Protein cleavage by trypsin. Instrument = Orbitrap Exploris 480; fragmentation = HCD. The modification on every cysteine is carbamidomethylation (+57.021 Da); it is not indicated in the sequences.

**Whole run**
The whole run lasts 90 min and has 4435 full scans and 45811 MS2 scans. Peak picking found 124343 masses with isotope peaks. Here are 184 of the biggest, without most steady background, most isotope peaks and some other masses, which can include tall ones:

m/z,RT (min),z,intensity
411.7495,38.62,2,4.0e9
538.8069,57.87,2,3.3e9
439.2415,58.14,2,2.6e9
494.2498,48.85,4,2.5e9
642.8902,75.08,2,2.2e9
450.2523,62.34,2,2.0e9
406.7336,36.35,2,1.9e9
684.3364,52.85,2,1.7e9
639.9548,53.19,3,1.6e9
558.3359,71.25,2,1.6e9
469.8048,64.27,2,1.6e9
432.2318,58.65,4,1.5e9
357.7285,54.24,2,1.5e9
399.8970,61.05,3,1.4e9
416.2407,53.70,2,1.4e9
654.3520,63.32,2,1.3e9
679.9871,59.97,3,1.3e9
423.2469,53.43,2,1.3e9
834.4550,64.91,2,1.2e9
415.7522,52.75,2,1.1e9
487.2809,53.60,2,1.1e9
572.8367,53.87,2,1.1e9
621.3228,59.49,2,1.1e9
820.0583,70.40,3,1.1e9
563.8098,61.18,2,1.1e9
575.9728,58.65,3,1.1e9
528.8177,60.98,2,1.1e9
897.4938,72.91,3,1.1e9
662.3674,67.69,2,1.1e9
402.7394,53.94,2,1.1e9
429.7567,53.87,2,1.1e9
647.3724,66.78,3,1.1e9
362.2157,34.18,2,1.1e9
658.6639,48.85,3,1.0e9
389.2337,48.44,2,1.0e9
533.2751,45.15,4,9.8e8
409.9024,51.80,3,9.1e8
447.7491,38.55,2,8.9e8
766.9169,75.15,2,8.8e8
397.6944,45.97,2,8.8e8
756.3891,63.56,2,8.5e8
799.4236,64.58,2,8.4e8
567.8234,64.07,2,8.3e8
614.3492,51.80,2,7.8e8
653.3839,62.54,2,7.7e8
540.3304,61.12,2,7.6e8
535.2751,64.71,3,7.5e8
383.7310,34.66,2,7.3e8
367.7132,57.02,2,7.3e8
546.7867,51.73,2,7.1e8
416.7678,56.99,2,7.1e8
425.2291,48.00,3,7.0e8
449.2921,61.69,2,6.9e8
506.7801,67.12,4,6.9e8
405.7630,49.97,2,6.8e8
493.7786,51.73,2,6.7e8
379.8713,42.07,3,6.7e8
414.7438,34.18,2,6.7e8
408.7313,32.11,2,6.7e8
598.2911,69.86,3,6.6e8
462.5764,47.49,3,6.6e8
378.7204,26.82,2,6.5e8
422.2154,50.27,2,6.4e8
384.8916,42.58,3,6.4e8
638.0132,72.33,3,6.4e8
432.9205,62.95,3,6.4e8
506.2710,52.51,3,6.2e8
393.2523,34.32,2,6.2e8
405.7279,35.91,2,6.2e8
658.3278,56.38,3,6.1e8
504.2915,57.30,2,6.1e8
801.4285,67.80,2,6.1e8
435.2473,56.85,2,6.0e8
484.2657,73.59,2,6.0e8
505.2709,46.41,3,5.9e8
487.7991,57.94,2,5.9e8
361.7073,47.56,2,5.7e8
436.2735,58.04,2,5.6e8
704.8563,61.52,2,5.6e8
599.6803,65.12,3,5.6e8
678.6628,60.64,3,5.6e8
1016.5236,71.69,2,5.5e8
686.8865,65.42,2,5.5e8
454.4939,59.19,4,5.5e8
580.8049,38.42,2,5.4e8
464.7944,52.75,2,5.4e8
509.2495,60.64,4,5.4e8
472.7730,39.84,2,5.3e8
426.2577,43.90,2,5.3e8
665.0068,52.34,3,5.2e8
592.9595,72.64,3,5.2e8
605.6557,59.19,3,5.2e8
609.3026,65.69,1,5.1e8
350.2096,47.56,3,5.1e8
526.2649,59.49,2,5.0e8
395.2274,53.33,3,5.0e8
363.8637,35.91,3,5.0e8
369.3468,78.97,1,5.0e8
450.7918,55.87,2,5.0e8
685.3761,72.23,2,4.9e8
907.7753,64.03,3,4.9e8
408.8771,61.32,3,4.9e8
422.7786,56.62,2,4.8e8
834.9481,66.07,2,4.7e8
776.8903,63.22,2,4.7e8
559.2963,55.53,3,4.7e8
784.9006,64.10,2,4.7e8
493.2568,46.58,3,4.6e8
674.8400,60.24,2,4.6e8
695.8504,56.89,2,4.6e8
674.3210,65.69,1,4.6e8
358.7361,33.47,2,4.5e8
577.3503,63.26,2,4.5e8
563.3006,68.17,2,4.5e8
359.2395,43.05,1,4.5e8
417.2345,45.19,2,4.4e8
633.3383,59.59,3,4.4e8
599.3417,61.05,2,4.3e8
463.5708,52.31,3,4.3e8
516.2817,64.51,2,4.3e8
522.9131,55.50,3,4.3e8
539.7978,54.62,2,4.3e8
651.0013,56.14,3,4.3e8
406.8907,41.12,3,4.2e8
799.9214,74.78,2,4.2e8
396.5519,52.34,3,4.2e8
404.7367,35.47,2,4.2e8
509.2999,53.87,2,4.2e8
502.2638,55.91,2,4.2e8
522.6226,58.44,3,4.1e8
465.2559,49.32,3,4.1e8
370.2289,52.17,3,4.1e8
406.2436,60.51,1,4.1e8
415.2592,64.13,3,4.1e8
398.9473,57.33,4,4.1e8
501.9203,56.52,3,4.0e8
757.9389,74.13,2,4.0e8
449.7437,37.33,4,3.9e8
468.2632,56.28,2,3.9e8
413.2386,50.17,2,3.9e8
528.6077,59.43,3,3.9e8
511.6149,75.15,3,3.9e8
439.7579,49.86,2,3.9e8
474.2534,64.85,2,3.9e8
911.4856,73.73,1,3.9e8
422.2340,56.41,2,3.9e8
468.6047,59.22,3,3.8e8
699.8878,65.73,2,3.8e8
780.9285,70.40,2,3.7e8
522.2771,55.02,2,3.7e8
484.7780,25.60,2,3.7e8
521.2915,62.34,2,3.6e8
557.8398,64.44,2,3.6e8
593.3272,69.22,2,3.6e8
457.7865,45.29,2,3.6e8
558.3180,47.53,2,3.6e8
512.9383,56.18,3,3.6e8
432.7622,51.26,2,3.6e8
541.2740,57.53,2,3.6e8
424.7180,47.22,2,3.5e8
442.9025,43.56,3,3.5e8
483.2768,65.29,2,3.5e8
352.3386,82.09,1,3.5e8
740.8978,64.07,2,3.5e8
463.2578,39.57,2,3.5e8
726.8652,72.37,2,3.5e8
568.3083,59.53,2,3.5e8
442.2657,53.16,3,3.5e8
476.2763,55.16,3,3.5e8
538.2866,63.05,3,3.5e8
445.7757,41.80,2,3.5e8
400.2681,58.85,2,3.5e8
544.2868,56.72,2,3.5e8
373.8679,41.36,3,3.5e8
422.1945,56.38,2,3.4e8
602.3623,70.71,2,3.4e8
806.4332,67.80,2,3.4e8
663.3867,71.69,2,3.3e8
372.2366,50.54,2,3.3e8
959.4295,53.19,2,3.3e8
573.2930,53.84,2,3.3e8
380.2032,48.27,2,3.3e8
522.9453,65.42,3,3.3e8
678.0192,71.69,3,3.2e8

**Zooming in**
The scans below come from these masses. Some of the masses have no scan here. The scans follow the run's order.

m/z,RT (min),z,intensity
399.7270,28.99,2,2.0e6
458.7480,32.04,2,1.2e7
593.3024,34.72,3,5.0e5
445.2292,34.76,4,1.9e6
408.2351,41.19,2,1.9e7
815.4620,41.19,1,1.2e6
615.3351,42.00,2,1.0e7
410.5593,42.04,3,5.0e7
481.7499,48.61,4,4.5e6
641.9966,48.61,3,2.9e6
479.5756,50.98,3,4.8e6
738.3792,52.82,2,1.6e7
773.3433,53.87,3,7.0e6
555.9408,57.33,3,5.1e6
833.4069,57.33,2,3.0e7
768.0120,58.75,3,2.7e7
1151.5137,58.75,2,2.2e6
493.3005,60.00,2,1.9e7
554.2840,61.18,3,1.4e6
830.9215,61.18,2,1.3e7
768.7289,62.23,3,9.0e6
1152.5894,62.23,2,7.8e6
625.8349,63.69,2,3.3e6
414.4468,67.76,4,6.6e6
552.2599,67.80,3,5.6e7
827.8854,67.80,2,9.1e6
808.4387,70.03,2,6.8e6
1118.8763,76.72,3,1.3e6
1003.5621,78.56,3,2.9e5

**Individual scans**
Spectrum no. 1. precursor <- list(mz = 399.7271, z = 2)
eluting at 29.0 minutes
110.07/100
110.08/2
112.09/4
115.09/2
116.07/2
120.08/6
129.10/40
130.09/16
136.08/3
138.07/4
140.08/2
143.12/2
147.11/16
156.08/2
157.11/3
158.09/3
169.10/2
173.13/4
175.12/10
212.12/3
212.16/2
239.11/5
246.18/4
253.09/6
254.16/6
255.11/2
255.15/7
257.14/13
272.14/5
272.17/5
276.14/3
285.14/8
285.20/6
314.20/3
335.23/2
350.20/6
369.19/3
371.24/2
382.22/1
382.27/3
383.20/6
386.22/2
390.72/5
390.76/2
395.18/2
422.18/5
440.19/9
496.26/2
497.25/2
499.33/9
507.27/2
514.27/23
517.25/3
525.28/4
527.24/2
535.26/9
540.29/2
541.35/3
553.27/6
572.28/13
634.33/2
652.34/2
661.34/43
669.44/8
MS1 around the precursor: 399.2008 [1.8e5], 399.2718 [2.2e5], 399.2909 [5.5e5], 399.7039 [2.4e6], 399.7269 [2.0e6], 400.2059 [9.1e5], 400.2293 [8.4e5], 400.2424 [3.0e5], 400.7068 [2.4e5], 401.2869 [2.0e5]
Ion assignments: Imm-H at 110.07 | y1-H2O at 129.10 | y1 at 147.11 | y1-NH3 at 130.09 | b5-H2O at 535.26 | b4 at 440.19 | b5 at 553.27 | b4-H2O at 422.18 | parent-H2O^2+ at 390.72 | b2 at 239.11 | a5 at 525.28 | y2 at 246.18 | b6-H2O at 634.33 | b6 at 652.34
Putative IDs:
  HTNSLVK: fairly high

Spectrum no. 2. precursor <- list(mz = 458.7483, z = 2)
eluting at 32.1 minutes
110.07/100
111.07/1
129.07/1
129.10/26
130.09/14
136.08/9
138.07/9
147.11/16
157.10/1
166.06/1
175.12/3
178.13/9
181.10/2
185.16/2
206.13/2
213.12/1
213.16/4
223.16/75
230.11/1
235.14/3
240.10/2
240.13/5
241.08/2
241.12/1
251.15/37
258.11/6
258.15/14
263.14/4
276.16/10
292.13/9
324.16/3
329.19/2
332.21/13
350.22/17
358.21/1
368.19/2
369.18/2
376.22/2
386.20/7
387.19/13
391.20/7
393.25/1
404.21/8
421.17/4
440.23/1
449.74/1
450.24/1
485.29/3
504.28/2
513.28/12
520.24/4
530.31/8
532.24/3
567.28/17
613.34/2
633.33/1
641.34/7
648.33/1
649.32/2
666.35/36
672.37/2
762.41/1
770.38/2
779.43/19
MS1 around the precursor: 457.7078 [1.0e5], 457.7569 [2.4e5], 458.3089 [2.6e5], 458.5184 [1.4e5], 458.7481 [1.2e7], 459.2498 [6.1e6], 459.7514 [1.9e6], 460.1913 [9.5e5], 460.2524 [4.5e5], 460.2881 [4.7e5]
Ion assignments: Imm-H at 110.07 | a2 at 223.16 | b2 at 251.15 | y5 at 666.35 | y1-H2O at 129.10 | y6 at 779.43 | y4 at 567.28 | b3 at 350.22 | y1 at 147.11 | y1-NH3 at 130.09 | y2-H2O at 258.15 | b3-H2O at 332.21 | y3-NH3 at 387.19 | b4 at 513.28 | y2 at 276.16 | Imm-Y at 136.08 | YQ internal at 292.13 | y3 at 404.21 | y3-H2O at 386.20 | b5 at 641.34 | VYQ internal at 391.20 | QE internal at 258.11 | IV internal at 213.16 | YQE internal at 421.17 | VYQE internal at 520.24 | VY internal at 263.14 | a4 at 485.29 | VY-CO internal at 235.14 | b6 at 770.38 | IVY internal at 376.22 | IV-CO internal at 185.16 | y5-NH3 at 649.32 | QE-H2O internal at 240.10 | IVYQ internal at 504.28 | a5 at 613.34 | parent-NH3^2+ at 450.24 | y5-H2O at 648.33 | QE-CO internal at 230.11 | parent-H2O^2+ at 449.74 | y6-NH3 at 762.41
Putative IDs:
  HIVYQEK: high

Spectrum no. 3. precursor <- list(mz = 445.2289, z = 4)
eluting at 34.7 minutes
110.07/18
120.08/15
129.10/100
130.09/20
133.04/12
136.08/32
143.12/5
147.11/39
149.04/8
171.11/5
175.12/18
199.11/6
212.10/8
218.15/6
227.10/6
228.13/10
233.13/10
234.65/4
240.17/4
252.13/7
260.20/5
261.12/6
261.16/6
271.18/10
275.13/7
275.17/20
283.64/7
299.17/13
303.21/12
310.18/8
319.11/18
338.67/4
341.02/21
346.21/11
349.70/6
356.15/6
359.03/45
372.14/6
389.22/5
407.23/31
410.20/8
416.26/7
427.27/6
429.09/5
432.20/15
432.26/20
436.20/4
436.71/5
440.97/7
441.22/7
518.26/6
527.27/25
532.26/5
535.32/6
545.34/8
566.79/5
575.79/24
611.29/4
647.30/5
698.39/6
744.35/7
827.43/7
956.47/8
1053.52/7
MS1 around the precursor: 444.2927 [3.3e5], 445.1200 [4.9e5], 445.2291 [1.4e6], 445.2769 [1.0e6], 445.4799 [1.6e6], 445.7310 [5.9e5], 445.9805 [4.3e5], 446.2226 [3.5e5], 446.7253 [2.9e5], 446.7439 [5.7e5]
Ion assignments: b2^2+ at 129.10 | y1 at 147.11 | Imm-Y at 136.08 | y3 at 407.23 | y8^2+ at 527.27 | y9^2+ at 575.79 | y1-NH3 at 130.09 | Imm-C(cam) at 133.04 | PY-CO internal at 233.13 | y2 at 310.18 | PN internal at 212.10 | y7 at 956.47 | parent-NH3^4+ at 440.97 | y8 at 1053.52 | y6 at 827.43 | parent-NH3^4+ isotope at 441.22 | PPEEYK internal at 744.35 | PE internal at 227.10 | PY internal at 261.12 | y4 at 535.32 | y5^2+ at 349.70 | PNC internal at 372.14 | y5 at 698.39 | PE-CO internal at 199.11 | y8-H2O^2+ at 518.26 | PEE internal at 356.15 | y9-H2O^2+ at 566.79 | y3-H2O at 389.22 | PEEYK internal at 647.30 | b5-NH3 at 611.29 | b2-NH3 at 240.17 | b4^2+ at 234.65
Putative IDs:
  KKPNCPPEEYKPYK: high

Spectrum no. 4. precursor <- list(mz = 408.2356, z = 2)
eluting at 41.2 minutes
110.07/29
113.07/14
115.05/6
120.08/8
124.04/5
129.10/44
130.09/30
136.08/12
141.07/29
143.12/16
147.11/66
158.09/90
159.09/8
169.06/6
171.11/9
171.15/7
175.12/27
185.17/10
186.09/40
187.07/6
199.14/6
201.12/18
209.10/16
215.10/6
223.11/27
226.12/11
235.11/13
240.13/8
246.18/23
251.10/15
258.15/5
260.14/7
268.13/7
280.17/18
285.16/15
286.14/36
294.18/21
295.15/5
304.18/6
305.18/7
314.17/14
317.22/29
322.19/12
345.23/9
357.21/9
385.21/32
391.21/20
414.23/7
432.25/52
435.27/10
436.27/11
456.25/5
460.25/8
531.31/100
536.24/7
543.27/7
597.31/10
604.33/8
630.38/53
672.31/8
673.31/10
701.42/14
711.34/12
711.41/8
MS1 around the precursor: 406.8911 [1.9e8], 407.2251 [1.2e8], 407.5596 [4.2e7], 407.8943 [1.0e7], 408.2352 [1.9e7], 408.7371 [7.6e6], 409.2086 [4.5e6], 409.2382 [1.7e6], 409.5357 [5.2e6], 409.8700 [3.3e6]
Ion assignments: y5 at 531.31 | a2 at 158.09 | y1 at 147.11 | y6 at 630.38 | y4 at 432.25 | y1-H2O at 129.10 | b2 at 186.09 | VDA internal at 286.14 | AVVD internal at 385.21 | y1-NH3 at 130.09 | y3 at 317.22 | y2 at 246.18 | AV-CO internal at 143.12 | b3 at 285.16 | y7 at 701.42 | VVD internal at 314.17 | AV internal at 171.11 | y4-H2O at 414.23 | VV-CO internal at 171.15 | b3-NH3 at 268.13 | VD internal at 215.10 | VV internal at 199.14 | b2-NH3 at 169.06 | DA internal at 187.07
Putative IDs:
  NAVVDAVK: high

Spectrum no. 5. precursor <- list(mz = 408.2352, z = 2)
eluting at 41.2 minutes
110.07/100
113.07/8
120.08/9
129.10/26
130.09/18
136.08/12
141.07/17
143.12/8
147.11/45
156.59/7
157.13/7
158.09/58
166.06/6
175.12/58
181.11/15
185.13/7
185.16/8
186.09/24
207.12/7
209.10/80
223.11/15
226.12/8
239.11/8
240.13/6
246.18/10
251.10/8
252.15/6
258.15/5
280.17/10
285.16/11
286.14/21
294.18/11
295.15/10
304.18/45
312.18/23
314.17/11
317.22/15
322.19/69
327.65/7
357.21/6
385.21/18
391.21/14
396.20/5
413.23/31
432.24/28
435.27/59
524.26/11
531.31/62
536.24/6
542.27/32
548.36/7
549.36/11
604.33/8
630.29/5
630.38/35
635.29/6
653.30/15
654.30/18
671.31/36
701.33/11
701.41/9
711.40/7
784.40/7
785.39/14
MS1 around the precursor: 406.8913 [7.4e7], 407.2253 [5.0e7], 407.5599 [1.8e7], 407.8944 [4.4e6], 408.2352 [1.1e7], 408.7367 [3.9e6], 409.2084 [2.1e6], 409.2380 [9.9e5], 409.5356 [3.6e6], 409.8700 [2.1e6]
The same precursor as scan 4 and at about the same time. Shared peaks include scan 4's b2, b3, y1, y2, y3, y4, y5 and y6.
Ion assignments: y5 at 531.31 | a2 at 158.09 | y1 at 147.11 | y6 at 630.38 | y4 at 432.24 | y1-H2O at 129.10 | b2 at 186.09 | VDA internal at 286.14 | AVVD internal at 385.21 | y1-NH3 at 130.09 | y3 at 317.22 | b3 at 285.16 | VVD internal at 314.17 | y2 at 246.18
Putative IDs:
  NAVVDAVK: high

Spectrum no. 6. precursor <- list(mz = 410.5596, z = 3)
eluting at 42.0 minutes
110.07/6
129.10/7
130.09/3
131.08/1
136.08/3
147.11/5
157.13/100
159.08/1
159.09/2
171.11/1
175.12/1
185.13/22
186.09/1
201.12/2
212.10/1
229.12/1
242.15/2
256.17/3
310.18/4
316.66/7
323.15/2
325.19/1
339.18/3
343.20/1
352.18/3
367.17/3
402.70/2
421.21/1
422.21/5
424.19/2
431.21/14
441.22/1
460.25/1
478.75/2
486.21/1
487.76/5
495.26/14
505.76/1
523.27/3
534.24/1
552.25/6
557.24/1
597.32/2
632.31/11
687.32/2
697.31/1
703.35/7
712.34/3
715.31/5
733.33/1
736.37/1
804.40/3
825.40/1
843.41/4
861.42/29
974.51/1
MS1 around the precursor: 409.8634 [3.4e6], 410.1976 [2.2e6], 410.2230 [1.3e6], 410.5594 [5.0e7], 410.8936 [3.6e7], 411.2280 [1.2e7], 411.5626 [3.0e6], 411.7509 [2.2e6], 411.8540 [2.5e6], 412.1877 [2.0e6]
Ion assignments: a2 at 157.13 | y8 at 861.42 | b2 at 185.13 | y4 at 495.26 | y8^2+ at 431.21 | y5 at 632.31 | y6 at 703.35 | y1-H2O at 129.10 | y5^2+ at 316.66 | Imm-H at 110.07 | y9^2+ at 487.76 | y8-H2O^2+ at 422.21 | y1 at 147.11 | y8-H2O at 843.41 | y2 at 310.18 | y7 at 804.40 | y1-NH3 at 130.09 | b3 at 256.17 | y6^2+ at 352.18 | y10^2+ at 523.27 | GTAH internal at 367.17 | Imm-Y at 136.08 | y7^2+ at 402.70 | y9-H2O^2+ at 478.75 | HGQ internal at 323.15 | AIG internal at 242.15 | GQ internal at 186.09 | GT internal at 159.08 | IG internal at 171.11 | y9 at 974.51 | y3-NH3 at 421.21 | HGQY internal at 486.21 | AIGT internal at 343.20 | GT-CO internal at 131.08
Putative IDs:
  AIAIGTAHGQYK: high

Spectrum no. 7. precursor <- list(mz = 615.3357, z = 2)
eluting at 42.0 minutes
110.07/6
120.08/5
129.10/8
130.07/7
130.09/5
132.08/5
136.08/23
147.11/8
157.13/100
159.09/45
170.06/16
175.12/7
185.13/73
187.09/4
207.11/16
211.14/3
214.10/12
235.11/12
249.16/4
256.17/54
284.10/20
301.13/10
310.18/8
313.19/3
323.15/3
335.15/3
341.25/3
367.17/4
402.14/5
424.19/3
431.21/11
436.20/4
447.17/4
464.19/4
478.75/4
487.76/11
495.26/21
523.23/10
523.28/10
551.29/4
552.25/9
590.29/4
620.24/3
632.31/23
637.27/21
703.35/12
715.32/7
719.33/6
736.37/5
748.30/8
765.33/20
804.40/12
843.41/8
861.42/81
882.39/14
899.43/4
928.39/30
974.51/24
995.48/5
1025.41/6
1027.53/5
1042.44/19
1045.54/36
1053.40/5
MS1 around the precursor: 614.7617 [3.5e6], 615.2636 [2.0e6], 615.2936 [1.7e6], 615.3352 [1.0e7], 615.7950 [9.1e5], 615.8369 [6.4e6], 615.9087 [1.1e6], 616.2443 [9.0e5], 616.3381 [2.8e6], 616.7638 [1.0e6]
Same neutral mass as scan 6, at another charge and at about the same time. Recurring here: that scan's y5, y6, y7, y8, y8^2+, y9, y9^2+ and y10^2+.
Ion assignments: a2 at 157.13 | y8 at 861.42 | b2 at 185.13 | b3 at 256.17 | y10 at 1045.54 | y9 at 974.51 | Imm-Y at 136.08 | y5 at 632.31 | y4 at 495.26 | y6 at 703.35 | y7 at 804.40 | y8^2+ at 431.21 | y9^2+ at 487.76 | y10^2+ at 523.28 | y1 at 147.11 | y2 at 310.18 | y8-H2O at 843.41 | y1-H2O at 129.10 | Imm-H at 110.07 | y10-H2O at 1027.53 | y1-NH3 at 130.09 | GTAH internal at 367.17 | y9-H2O^2+ at 478.75 | HGQ internal at 323.15
Putative IDs:
  AIAIGTAHGQYK: high

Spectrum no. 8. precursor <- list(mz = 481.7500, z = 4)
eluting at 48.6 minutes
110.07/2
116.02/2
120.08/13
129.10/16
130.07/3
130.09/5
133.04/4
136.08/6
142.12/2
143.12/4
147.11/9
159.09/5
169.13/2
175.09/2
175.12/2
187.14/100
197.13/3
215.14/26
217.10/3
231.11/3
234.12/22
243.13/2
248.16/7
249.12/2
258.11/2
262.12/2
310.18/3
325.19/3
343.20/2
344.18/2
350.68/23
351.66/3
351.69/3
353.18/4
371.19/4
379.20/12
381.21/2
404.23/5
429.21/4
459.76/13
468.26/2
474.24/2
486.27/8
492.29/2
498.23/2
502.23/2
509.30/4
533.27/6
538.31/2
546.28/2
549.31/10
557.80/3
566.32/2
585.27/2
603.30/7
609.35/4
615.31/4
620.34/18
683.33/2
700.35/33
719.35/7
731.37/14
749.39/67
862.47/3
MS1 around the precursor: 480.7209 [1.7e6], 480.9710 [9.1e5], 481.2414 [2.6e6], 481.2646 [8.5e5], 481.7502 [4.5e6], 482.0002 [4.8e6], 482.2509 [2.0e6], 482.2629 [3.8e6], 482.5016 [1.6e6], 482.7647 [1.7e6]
Ion assignments: y1-H2O at 129.10 | Imm-F at 120.08 | y8^2+ at 459.76 | y1 at 147.11 | b4-H2O at 486.27 | Imm-Y at 136.08 | y1-NH3 at 130.09 | y9^2+ at 509.30 | Imm-C(cam) at 133.04 | b5-H2O at 615.31 | y2 at 310.18 | y10-NH3^2+ at 557.80 | y10^2+ at 566.32 | y12^3+ at 474.24 | a2 at 249.12 | y3 at 381.21
Putative IDs:
  EFKVECNVGRPQVAYK: fairly high
Further peaks fit a co-eluting peptide: TIEAGIMTK, 2+, precursor 482.26. Ions: b2 at 215.14 | y2 at 248.16 | b3 at 344.18 | y3 at 379.20 | y4 at 492.29 | y5 at 549.31 | y6 at 620.34 | y7 at 749.39 | y8 at 862.47

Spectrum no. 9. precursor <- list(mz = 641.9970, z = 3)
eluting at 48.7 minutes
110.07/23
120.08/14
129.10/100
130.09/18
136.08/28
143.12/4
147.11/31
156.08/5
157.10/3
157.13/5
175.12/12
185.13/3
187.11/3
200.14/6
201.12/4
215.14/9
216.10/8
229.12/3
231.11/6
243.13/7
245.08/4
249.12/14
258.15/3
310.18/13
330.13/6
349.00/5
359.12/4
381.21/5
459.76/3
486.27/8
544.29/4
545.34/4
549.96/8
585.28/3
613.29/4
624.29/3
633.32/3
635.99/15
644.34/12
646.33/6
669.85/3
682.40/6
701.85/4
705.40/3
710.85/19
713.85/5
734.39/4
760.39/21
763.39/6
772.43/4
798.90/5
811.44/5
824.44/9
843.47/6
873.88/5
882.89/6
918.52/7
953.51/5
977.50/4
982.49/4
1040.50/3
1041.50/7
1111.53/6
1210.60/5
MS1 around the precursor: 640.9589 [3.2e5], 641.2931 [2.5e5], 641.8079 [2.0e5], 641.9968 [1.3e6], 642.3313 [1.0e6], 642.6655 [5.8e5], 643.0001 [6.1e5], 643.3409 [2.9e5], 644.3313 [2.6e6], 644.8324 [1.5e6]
Same neutral mass as scan 8, at another charge and at about the same time. The peaks in common include scan 8's y1, y2, y3 and y8^2+.
Ion assignments: y1-H2O at 129.10 | y1 at 147.11 | Imm-Y at 136.08 | y13^2+ at 760.39 | y12^2+ at 710.85 | y1-NH3 at 130.09 | parent-H2O^3+ at 635.99 | Imm-F at 120.08 | a2 at 249.12 | y2 at 310.18 | y14^2+ at 824.44 | b4-H2O at 486.27 | y14^3+ at 549.96 | y8 at 918.52 | y11^2+ at 646.33 | b13-H2O^2+ at 763.39 | b12-H2O^2+ at 713.85 | b14-H2O^2+ at 798.90 | y3 at 381.21 | VE-CO internal at 201.12 | y12-H2O^2+ at 701.85 | y8^2+ at 459.76 | b5 at 633.32 | VG internal at 157.10 | VE internal at 229.12
Putative IDs:
  EFKVECNVGRPQVAYK: high

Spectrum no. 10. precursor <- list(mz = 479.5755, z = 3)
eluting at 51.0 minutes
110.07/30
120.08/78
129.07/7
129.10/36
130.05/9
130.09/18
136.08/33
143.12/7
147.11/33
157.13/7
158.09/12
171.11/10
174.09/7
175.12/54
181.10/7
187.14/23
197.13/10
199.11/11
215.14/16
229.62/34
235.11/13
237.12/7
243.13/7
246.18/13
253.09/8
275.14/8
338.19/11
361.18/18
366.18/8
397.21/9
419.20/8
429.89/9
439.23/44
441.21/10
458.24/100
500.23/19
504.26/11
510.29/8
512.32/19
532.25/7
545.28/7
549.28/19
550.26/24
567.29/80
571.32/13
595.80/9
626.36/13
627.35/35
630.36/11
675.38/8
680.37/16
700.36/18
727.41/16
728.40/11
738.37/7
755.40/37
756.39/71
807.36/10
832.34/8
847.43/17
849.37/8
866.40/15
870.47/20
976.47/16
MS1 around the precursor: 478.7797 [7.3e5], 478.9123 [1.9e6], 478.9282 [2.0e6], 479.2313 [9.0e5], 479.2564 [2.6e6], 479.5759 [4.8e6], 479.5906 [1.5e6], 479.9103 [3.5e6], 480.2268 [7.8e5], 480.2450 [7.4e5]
Ion assignments: y4 at 458.24 | y1 at 175.12 | y4^2+ at 229.62 | Imm-H at 110.07 | y8 at 870.47 | y3 at 361.18 | y6 at 700.36 | b8 at 866.40 | y5 at 571.32 | y1-NH3 at 158.09 | y9^2+ at 504.26 | y4-NH3 at 441.21 | LPAD internal at 397.21 | b8-NH3 at 849.37 | IDH internal at 366.18 | a2 at 174.09 | y3^2+ at 181.10
Putative IDs:
  NSIDHGIELPADR: high

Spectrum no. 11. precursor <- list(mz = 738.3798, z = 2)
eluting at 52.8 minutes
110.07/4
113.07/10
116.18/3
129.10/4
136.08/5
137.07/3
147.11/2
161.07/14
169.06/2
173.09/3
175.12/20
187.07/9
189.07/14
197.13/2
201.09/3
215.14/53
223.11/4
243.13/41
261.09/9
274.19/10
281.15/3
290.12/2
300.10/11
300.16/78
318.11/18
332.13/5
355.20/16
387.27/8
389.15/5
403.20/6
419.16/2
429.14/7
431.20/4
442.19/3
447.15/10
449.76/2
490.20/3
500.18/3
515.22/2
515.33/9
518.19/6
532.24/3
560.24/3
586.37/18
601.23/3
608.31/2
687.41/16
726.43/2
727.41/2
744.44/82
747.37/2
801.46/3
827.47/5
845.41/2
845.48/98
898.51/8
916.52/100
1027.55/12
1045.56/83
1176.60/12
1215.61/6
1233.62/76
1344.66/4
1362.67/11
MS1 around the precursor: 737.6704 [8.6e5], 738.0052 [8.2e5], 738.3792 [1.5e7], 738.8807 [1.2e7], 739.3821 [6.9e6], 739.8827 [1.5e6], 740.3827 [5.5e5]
Ion assignments: y9 at 916.52 | y8 at 845.48 | y10 at 1045.56 | y7 at 744.44 | b3 at 300.16 | y12 at 1233.62 | a2 at 215.14 | b2 at 243.13 | y1 at 175.12 | y5 at 586.37 | EGM internal at 318.11 | y6 at 687.41 | GM internal at 189.07 | GM-CO internal at 161.07 | y10-H2O at 1027.55 | y11 at 1176.60 | y13 at 1362.67 | EGM-H2O internal at 300.10 | y2 at 274.19 | EGME internal at 447.15 | EG internal at 187.07 | ME internal at 261.09 | y4 at 515.33 | y9-H2O at 898.51 | y3 at 387.27 | a4 at 403.20 | y12-H2O at 1215.61 | GMEA internal at 389.15 | y8-H2O at 827.47 | MEA internal at 332.13 | b4 at 431.20 | y13-H2O at 1344.66 | EA internal at 201.09 | AT internal at 173.09 | a5 at 532.24 | b5 at 560.24 | y7-H2O at 726.43 | y7-NH3 at 727.41 | y12-H2O^2+ at 608.31 | y9-H2O^2+ at 449.76 | EG-H2O internal at 169.06
Putative IDs:
  IEGMEATGTAQIVR: high

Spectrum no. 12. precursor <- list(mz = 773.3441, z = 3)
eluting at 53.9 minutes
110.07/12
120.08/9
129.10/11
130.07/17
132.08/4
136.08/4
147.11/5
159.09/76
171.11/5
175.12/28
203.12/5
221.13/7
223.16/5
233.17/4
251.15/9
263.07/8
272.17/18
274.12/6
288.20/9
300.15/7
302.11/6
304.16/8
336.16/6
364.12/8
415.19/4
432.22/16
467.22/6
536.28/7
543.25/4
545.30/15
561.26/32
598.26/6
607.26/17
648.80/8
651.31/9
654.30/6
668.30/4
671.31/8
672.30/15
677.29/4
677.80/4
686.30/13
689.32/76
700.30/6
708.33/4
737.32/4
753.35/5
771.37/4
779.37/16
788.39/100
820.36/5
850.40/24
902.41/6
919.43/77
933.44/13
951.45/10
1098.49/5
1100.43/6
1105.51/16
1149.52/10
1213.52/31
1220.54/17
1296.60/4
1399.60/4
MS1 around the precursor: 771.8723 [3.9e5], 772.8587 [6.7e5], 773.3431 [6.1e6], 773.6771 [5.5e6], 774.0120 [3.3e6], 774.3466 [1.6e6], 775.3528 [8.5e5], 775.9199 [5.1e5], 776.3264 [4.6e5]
Ion assignments: y6 at 788.39 | y7 at 919.43 | Imm-W at 159.09 | y5 at 689.32 | y4 at 561.26 | b12 at 1213.52 | y1 at 175.12 | b9 at 850.40 | y9 at 1220.54 | b12^2+ at 607.26 | b8 at 779.37 | y3 at 432.22 | y8 at 1105.51 | y5-NH3 at 672.30 | b10-H2O at 933.44 | Imm-H at 110.07 | b10 at 951.45 | b12-CH4SO at 1149.52 | b6 at 651.31 | M(+15.99)D internal at 263.07 | TM(+15.99)D internal at 364.12 | y2 at 304.16 | y5-H2O at 671.31 | b5 at 536.28 | b3 at 300.15 | DW-CO internal at 274.12 | b10-H2O^2+ at 467.22 | b12-H2O^2+ at 598.26 | y7-NH3 at 902.41 | b13^2+ at 700.30 | y5-H2O^2+ at 336.16 | DW internal at 302.11 | b11 at 1098.49 | b2 at 171.11 | y4-H2O at 543.25 | b13 at 1399.60 | b7 at 708.33 | y3-NH3 at 415.19 | y6-NH3 at 771.37
Putative IDs:
  IGEVHDGAATM(+15.99)DWMVQEQER: high

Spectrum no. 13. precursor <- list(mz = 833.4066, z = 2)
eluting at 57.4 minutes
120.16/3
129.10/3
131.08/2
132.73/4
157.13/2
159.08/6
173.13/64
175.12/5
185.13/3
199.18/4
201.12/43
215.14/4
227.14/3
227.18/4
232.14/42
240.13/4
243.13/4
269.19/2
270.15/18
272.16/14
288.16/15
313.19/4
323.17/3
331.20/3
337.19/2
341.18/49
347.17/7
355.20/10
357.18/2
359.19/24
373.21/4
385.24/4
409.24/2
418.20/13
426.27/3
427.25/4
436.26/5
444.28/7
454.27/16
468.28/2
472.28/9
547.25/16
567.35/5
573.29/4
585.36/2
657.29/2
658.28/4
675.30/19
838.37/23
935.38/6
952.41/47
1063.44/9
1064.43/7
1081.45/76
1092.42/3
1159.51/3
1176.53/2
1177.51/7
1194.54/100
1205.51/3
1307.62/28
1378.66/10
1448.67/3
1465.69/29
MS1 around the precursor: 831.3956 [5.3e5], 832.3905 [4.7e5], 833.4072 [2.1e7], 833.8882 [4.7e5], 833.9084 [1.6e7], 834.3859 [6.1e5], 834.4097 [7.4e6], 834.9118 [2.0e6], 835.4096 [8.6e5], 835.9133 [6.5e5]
Ion assignments: y10 at 1194.54 | y9 at 1081.45 | a2 at 173.13 | b4-H2O at 341.18 | y8 at 952.41 | b2 at 201.12 | y2 at 232.14 | y13 at 1465.69 | y11 at 1307.62 | b4 at 359.19 | y7 at 838.37 | y6 at 675.30 | b3-H2O at 270.15 | b5-H2O at 454.27 | y5 at 547.25 | b3 at 288.16 | SAI internal at 272.16 | y4 at 418.20 | y12 at 1378.66 | b5 at 472.28 | y9-H2O at 1063.44 | y9-NH3 at 1064.43 | y3 at 347.17 | y10-NH3 at 1177.51 | a5 at 444.28 | SA internal at 159.08 | y8-NH3 at 935.38 | y1 at 175.12 | b6-H2O at 567.35 | LE internal at 243.13 | y6-NH3 at 658.28 | IL internal at 227.18 | IL-CO internal at 199.18 | LE-CO internal at 215.14 | AILE internal at 427.25 | SAIL internal at 385.24 | y13-NH3 at 1448.67 | AI internal at 185.13 | a4 at 331.20 | LEN internal at 357.18 | y10-H2O at 1176.53 | SA-CO internal at 131.08 | AI-CO internal at 157.13 | y6-H2O at 657.29 | b6 at 585.36
Putative IDs:
  TVSAILENYQEADGR: high

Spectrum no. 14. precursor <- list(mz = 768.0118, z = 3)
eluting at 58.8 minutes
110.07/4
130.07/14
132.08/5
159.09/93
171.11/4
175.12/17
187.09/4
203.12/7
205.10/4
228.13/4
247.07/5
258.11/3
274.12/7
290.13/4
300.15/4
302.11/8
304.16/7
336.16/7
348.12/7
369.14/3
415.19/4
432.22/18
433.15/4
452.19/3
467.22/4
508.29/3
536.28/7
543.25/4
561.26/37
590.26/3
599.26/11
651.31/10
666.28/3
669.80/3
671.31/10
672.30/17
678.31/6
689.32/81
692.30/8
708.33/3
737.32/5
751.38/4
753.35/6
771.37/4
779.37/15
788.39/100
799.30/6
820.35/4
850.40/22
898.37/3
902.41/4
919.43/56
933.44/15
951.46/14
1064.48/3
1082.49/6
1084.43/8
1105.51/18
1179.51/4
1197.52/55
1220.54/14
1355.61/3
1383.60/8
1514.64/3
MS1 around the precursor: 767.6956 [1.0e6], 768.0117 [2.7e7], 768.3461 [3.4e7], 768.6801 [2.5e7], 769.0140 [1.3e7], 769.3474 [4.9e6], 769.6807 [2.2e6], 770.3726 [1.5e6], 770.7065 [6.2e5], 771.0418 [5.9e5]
Against scan 12, the neutral mass is about 16.00 Da lighter. The peaks in common include that scan's y2, y3, y4, y5, y6, y7, y8 and y9. Moved by the same mass, divided by the ion's charge: that scan's b11 to 1082.49, b12 to 1197.52, b12^2+ to 599.26, b13 to 1383.60, b13^2+ to 692.30.
Ion assignments: y6 at 788.39 | Imm-W at 159.09 | y5 at 689.32 | y7 at 919.43 | b12 at 1197.52 | y4 at 561.26 | b9 at 850.40 | y3 at 432.22 | y8 at 1105.51 | y1 at 175.12 | y5-NH3 at 672.30 | b10-H2O at 933.44 | b8 at 779.37 | y9 at 1220.54 | b10 at 951.46 | b12^2+ at 599.26 | b6 at 651.31 | y5-H2O at 671.31 | DW internal at 302.11 | b13^2+ at 692.30 | b13 at 1383.60 | y2 at 304.16 | TMD internal at 348.12 | b5 at 536.28 | DW-CO internal at 274.12 | y5-H2O^2+ at 336.16 | b11 at 1082.49 | MD internal at 247.07 | y6-NH3 at 771.37 | b12-H2O at 1179.51 | MDW internal at 433.15 | Imm-H at 110.07 | y4-H2O at 543.25 | b3 at 300.15 | b10-H2O^2+ at 467.22 | y7-NH3 at 902.41 | y3-NH3 at 415.19 | VQ internal at 228.13 | b2 at 171.11 | a8 at 751.38 | b12-H2O^2+ at 590.26 | a13 at 1355.61 | b7 at 708.33 | QE internal at 258.11 | a5 at 508.29 | b14 at 1514.64
Putative IDs:
  IGEVHDGAATMDWMVQEQER: high

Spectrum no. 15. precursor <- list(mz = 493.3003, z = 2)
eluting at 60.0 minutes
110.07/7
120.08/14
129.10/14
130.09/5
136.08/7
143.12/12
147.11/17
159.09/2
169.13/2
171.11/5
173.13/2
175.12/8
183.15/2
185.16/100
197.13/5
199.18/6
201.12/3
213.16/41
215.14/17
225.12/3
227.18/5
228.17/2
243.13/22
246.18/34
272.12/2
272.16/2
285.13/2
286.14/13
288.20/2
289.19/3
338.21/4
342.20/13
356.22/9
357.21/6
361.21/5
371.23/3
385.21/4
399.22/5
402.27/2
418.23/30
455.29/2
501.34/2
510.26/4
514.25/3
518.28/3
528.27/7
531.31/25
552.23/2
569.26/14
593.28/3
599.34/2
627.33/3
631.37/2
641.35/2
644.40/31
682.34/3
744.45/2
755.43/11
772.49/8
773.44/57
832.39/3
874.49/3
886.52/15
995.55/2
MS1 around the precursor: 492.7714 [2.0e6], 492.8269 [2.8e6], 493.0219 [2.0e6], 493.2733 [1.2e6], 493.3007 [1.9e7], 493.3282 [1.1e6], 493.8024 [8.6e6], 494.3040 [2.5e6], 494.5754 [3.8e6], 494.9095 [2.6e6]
Ion assignments: a2 at 185.16 | y7 at 773.44 | b2 at 213.16 | y2 at 246.18 | y6 at 644.40 | y4 at 418.23 | y5 at 531.31 | LE internal at 243.13 | LE-CO internal at 215.14 | y1 at 147.11 | y8 at 886.52 | y1-H2O at 129.10 | IGD internal at 286.14 | b3 at 342.20 | IG-CO internal at 143.12 | y7-H2O at 755.43 | LEL internal at 356.22 | LI-CO internal at 199.18 | y1-NH3 at 130.09 | IG internal at 171.11 | y3 at 361.21 | LIGD internal at 399.22 | LI internal at 227.18 | IGDV internal at 385.21 | LEL-H2O internal at 338.21 | LE-H2O internal at 225.12 | y2-H2O at 228.17 | GDV internal at 272.12 | b4 at 455.29
Putative IDs:
  VLELIGDVK: high
Further peaks fit a co-eluting peptide: VLSAIVLAAK, 2+, precursor 492.83. Ions: y3 at 289.19 | b4 at 371.23 | y4 at 402.27 | y5 at 501.34 | y8 at 772.49

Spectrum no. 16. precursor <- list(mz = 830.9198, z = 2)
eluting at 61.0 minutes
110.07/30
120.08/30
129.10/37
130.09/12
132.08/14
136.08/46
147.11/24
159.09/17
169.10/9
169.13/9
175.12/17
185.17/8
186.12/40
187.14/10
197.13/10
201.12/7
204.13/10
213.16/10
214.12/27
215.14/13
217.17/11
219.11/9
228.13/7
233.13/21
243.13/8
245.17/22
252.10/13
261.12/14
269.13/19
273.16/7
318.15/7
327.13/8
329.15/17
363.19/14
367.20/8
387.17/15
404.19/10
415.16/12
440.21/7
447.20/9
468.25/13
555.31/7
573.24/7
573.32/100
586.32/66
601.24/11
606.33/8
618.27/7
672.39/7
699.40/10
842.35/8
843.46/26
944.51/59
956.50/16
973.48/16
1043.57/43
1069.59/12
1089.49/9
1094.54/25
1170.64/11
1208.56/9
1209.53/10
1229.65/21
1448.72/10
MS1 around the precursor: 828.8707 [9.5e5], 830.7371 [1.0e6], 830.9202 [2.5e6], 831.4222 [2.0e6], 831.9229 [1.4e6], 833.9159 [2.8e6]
Ion assignments: y5 at 573.32 | y9 at 944.51 | Imm-Y at 136.08 | y10 at 1043.57 | y1-H2O at 129.10 | y8 at 843.46 | y1 at 147.11 | y11 at 1229.65 | b3 at 269.13 | Imm-W at 159.09 | y3 at 363.19 | b3-NH3 at 252.10 | b4-NH3 at 415.16 | y1-NH3 at 130.09 | b5-NH3 at 601.24 | PYW internal at 447.20 | y11-H2O^2+ at 606.33 | GPY internal at 318.15 | y5-H2O at 555.31 | y6 at 672.39 | b5 at 618.27
Putative IDs:
  NGPYWVTGNVPLSEK: high

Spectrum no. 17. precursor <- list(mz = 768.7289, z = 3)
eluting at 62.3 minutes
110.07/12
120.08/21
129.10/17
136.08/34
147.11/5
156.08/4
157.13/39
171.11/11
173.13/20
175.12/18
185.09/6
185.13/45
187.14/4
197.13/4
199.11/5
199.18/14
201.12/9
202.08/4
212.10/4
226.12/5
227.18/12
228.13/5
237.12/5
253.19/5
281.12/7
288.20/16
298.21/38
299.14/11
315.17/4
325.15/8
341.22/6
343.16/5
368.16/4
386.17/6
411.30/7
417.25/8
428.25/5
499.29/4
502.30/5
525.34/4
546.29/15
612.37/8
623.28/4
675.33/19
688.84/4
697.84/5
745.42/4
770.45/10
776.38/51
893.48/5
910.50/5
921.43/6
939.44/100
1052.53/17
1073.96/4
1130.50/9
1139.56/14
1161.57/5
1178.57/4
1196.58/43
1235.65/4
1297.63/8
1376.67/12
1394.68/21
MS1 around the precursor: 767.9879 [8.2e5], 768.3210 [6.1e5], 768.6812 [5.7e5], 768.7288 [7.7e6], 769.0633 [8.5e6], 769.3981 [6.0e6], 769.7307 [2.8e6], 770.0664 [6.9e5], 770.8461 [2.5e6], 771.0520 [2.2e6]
Ion assignments: y7 at 939.44 | y6 at 776.38 | b2 at 185.13 | y10 at 1196.58 | a2 at 157.13 | b3 at 298.21 | Imm-Y at 136.08 | y12 at 1394.68 | SI-CO internal at 173.13 | y1 at 175.12 | y8 at 1052.53 | y2 at 288.20 | y4 at 546.29 | y9 at 1139.56 | II-CO internal at 199.18 | y12-H2O at 1376.67 | II internal at 227.18 | NSP internal at 299.14 | PT-CO internal at 171.11 | SI internal at 201.12 | y11 at 1297.63 | b6 at 612.37 | y3 at 417.25 | b4 at 411.30 | NSP-H2O internal at 281.12 | y7-H2O at 921.43 | ILN internal at 341.22 | NSPS internal at 386.17 | SP internal at 185.09 | y12^2+ at 697.84 | LN internal at 228.13 | b9 at 910.50 | PTGS internal at 343.16 | PT internal at 199.11 | ILNS internal at 428.25 | y10-H2O at 1178.57 | LNS internal at 315.17 | NS internal at 202.08 | NP internal at 212.10 | b5 at 525.34 | y12-H2O^2+ at 688.84
Putative IDs:
  AIILNSPSNPTGSIYSE(+14.02)EELR: very low

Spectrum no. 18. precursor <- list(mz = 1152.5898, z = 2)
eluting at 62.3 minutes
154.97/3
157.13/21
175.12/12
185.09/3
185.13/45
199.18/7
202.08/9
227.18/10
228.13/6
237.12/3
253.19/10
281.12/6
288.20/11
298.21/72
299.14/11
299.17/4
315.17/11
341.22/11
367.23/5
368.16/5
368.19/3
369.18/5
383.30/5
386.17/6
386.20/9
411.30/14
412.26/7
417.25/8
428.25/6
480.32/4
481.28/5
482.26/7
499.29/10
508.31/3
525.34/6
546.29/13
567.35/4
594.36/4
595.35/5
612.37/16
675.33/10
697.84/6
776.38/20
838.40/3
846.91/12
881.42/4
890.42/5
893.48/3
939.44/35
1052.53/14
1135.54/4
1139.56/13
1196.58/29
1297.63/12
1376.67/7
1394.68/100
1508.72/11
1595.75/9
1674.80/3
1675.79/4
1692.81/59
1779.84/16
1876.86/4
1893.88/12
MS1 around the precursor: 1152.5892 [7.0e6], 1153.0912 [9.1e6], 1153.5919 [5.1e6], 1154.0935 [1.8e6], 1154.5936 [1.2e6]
Ion assignments: y12 at 1394.68 | b3 at 298.21 | y15 at 1692.81 | b2 at 185.13 | y7 at 939.44 | y10 at 1196.58 | a2 at 157.13 | y6 at 776.38 | b6 at 612.37 | y16 at 1779.84 | y8 at 1052.53 | b4 at 411.30 | y4 at 546.29 | y9 at 1139.56 | y15^2+ at 846.91 | y17 at 1893.88 | y1 at 175.12 | y11 at 1297.63 | LNS internal at 315.17 | NSP internal at 299.14 | y2 at 288.20 | ILN internal at 341.22 | y13 at 1508.72 | II internal at 227.18 | y14 at 1595.75 | NS internal at 202.08 | y3 at 417.25 | II-CO internal at 199.18 | y12-H2O at 1376.67 | y12^2+ at 697.84 | NSP-H2O internal at 281.12 | ILNS internal at 428.25 | b5 at 525.34 | NSPS internal at 386.17 | LN internal at 228.13 | b6-NH3 at 595.35 | a4 at 383.30 | y16^2+ at 890.42 | y15-NH3 at 1675.79 | y16-H2O^2+ at 881.42 | b6-H2O at 594.36 | y17-NH3 at 1876.86 | b9-NH3 at 893.48 | SP internal at 185.09 | y15-NH3^2+ at 838.40 | y15-H2O at 1674.80 | b5-NH3 at 508.31
Putative IDs:
  AIILNSPSNPTGSIYSE(+14.02)EELR: low

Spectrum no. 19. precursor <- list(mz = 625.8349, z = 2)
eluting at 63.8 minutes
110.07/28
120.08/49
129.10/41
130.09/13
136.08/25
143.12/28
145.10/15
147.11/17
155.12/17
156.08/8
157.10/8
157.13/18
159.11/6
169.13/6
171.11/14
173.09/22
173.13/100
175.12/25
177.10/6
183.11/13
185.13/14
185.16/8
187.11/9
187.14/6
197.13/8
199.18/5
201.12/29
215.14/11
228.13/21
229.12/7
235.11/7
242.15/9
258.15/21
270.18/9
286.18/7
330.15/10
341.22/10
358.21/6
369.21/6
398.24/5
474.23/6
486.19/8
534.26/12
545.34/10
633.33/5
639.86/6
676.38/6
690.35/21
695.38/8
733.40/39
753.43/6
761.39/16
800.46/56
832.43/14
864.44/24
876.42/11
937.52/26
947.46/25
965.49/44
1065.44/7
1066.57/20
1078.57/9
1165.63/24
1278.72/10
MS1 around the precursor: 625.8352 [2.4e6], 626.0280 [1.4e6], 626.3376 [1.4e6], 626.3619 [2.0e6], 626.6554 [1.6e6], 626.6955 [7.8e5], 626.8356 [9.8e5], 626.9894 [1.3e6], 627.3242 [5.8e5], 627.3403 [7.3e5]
Ion assignments: y9 at 965.49 | y7 at 733.40 | y1 at 175.12 | y8 at 864.44 | b2 at 173.09 | a2 at 145.10 | y5 at 545.34 | y10 at 1078.57 | b3 at 286.18 | y6 at 676.38 | b4-H2O at 369.21
Putative IDs:
  TAITMGMGSILR: high

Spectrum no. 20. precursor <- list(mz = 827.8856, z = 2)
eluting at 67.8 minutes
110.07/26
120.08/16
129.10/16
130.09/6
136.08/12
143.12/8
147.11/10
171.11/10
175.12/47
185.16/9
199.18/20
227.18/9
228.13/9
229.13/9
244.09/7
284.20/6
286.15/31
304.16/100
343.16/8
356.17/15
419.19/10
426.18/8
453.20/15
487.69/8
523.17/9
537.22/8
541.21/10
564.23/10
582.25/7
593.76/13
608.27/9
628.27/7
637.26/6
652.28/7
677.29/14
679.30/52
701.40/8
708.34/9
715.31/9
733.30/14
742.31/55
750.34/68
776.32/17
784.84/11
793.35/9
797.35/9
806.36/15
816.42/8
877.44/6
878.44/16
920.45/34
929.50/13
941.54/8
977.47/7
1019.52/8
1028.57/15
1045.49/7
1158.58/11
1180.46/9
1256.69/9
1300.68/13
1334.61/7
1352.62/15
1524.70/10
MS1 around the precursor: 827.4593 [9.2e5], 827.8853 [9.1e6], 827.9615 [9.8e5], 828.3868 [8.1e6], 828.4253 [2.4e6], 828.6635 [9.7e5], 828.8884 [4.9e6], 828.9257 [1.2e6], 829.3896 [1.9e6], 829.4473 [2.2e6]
Ion assignments: y2 at 304.16 | y6 at 750.34 | y5 at 679.30 | y1 at 175.12 | y8 at 920.45 | y2-H2O at 286.15 | a2 at 199.18 | y12-H2O^2+ at 677.29 | Imm-Y at 136.08 | y3 at 419.19 | LG internal at 171.11 | b5 at 523.17 | b2 at 227.18 | y9 at 1019.52 | LG-CO internal at 143.12 | y4 at 582.25 | b3 at 284.20
Putative IDs:
  LLGADLVGIAPYDER and an iron(III) ion in place of three protons (+52.911 Da), position not fixed by the fragments: fairly high

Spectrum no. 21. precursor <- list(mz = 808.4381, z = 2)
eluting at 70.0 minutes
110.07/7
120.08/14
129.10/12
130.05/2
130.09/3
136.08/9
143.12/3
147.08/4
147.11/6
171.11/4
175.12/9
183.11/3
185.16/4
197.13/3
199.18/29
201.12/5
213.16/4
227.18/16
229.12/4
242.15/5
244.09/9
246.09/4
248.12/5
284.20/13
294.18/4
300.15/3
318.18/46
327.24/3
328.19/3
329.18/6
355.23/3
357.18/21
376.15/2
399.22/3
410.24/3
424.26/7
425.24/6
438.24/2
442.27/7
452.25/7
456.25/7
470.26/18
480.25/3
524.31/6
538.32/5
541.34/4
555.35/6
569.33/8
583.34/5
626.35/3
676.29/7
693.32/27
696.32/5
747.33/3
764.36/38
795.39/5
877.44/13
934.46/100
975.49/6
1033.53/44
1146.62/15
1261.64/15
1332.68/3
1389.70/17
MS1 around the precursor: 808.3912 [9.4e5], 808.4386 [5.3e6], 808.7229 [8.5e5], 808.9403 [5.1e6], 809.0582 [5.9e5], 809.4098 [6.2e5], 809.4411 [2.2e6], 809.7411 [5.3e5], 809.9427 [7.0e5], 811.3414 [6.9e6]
Against scan 20, this peptide measures about 38.89 Da lighter. Shared peaks include scan 20's b2, b3 and y1.
Ion assignments: y8 at 934.46 | y2 at 318.18 | y9 at 1033.53 | y6 at 764.36 | a2 at 199.18 | y5 at 693.32 | LGAD internal at 357.18 | b5 at 470.26 | y13 at 1389.70 | b2 at 227.18 | y10 at 1146.62 | y11 at 1261.64 | b3 at 284.20 | y7 at 877.44 | GAD internal at 244.09 | y1 at 175.12 | Imm-Y at 136.08 | a5 at 442.27 | b5-H2O at 452.25 | y5-NH3 at 676.29 | a6 at 555.35 | b6 at 583.34 | DL-CO internal at 201.12 | LGA internal at 242.15 | DL internal at 229.12 | LV-CO internal at 185.16 | LV internal at 213.16 | LG internal at 171.11 | a4 at 327.24 | b4 at 355.23 | ADLV internal at 399.22 | y6-NH3 at 747.33 | y12 at 1332.68 | ADL internal at 300.15 | DLV internal at 328.19 | LG-CO internal at 143.12 | PYD internal at 376.15
Putative IDs:
  LLGADLVGIAPYDE(+14.02)R: fairly high

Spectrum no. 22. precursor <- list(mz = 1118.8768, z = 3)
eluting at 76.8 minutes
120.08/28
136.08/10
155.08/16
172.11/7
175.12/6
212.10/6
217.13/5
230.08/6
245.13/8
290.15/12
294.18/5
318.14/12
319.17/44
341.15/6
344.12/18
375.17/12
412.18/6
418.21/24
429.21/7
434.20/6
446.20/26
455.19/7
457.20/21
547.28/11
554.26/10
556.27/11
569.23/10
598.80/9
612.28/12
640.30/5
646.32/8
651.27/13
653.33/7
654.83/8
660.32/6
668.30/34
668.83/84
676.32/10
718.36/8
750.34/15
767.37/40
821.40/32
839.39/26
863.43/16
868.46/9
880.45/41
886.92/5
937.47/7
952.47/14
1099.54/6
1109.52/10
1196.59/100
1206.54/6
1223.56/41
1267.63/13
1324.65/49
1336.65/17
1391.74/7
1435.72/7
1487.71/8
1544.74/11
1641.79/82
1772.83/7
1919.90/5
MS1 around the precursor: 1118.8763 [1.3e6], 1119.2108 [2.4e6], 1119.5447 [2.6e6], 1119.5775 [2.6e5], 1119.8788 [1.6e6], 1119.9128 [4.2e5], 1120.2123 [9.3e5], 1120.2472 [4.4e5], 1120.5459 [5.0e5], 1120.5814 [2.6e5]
Ion assignments: y10 at 1196.59 | y15 at 1641.79 | y12 at 1324.65 | y3 at 319.17 | b8 at 880.45 | b12 at 1223.56 | b7 at 767.37 | b6 at 668.30 | y15^2+ at 821.40 | Imm-F at 120.08 | y7 at 839.39 | PGYGA internal at 446.20 | ENNV internal at 457.20 | GGDN internal at 344.12 | b13 at 1336.65 | b8-NH3 at 863.43 | PG internal at 155.08 | b7-NH3 at 750.34 | y8 at 952.47 | y11 at 1267.63 | b6-NH3 at 651.27 | PGY internal at 318.14 | PGYG internal at 375.17 | y5 at 547.28 | y14 at 1544.74 | b11 at 1109.52 | PENNV internal at 554.26 | y6 at 676.32 | b5 at 569.23 | Imm-Y at 136.08 | y10^2+ at 598.80 | PF internal at 245.13 | y13 at 1487.71 | PENNVV internal at 653.33 | b4 at 455.19 | b14 at 1435.72 | b9 at 937.47 | y16 at 1772.83 | y4 at 434.20 | y9 at 1099.54 | b3 at 341.15 | b12-NH3 at 1206.54 | y1 at 175.12 | b2 at 212.10 | DN internal at 230.08 | PF-CO internal at 217.13 | y17 at 1919.90 | a6 at 640.30 | y16^2+ at 886.92
Putative IDs:
  NPENNVVIGGDNIVFMPGYGAPFIYELDGSR: high

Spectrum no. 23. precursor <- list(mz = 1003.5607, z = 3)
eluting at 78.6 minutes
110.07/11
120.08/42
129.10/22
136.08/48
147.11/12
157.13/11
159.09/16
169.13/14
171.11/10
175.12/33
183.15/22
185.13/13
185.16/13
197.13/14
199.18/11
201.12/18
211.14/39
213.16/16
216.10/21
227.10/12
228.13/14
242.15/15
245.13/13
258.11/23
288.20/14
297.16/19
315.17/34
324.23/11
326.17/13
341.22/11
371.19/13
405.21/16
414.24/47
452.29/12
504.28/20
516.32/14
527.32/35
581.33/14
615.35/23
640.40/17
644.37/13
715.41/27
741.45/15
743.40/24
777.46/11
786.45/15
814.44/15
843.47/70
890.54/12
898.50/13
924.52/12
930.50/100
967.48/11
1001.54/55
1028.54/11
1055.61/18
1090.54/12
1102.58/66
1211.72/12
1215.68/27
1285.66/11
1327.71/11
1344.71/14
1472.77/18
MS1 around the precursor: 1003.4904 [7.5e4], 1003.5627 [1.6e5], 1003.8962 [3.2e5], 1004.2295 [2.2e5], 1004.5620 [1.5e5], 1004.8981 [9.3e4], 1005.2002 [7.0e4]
Ion assignments: y9 at 930.50 | y8 at 843.47 | y11 at 1102.58 | y10 at 1001.54 | b4 at 414.24 | PL internal at 211.14 | b5 at 527.32 | b3 at 315.17 | y1 at 175.12 | y6 at 715.41 | y12 at 1215.68 | QE internal at 258.11 | PL-CO internal at 183.15 | b2 at 216.10 | b3-H2O at 297.16 | TV internal at 201.12 | b10 at 1055.61 | y14 at 1472.77 | b6 at 640.40 | VI internal at 213.16 | b7 at 741.45 | IQ internal at 242.15 | y7 at 786.45 | PLIQE internal at 581.33 | y4 at 516.32 | y13 at 1344.71 | y2 at 288.20 | NI internal at 228.13 | y5 at 644.37 | IA internal at 185.13 | IQE internal at 371.19 | y17^2+ at 898.50 | VI-CO internal at 185.16 | b9-H2O at 924.52 | PLIQ internal at 452.29 | PLI internal at 324.23 | IA-CO internal at 157.13
Putative IDs:
  NTVVILTSNIASPLIQELTASGAAQEVLR: high

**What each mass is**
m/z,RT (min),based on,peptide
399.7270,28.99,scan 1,HTNSLVK
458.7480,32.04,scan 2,HIVYQEK
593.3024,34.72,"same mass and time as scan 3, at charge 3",KKPNCPPEEYKPYK
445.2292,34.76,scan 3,KKPNCPPEEYKPYK
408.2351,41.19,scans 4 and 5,NAVVDAVK
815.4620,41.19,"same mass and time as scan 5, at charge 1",NAVVDAVK
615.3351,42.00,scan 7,AIAIGTAHGQYK
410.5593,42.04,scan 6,AIAIGTAHGQYK
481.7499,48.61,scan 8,EFKVECNVGRPQVAYK
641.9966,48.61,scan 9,EFKVECNVGRPQVAYK
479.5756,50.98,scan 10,NSIDHGIELPADR
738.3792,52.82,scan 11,IEGMEATGTAQIVR
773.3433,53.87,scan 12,IGEVHDGAATM(+15.99)DWMVQEQER
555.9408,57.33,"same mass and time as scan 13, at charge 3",TVSAILENYQEADGR
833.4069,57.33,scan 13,TVSAILENYQEADGR
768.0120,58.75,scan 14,IGEVHDGAATMDWMVQEQER
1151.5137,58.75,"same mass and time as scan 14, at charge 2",IGEVHDGAATMDWMVQEQER
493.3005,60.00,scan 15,VLELIGDVK
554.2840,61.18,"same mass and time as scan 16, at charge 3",NGPYWVTGNVPLSEK
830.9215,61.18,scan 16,NGPYWVTGNVPLSEK
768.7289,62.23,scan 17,AIILNSPSNPTGSIYSE(+14.02)EELR (only a guess)
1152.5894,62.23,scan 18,AIILNSPSNPTGSIYSE(+14.02)EELR (uncertain)
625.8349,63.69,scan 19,TAITMGMGSILR
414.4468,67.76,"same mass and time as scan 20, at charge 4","LLGADLVGIAPYDER plus an iron(III) ion in place of three protons (+52.911 Da), site not determined"
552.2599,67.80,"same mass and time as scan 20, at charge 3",LLGADLVGIAPYDER + an iron(III) ion in place of three protons (+52.911 Da) (site open)
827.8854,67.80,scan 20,LLGADLVGIAPYDER with an iron(III) ion in place of three protons (+52.911 Da) (unlocalised)
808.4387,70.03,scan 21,LLGADLVGIAPYDE(+14.02)R
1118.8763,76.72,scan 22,NPENNVVIGGDNIVFMPGYGAPFIYELDGSR
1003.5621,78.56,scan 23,NTVVILTSNIASPLIQELTASGAAQEVLR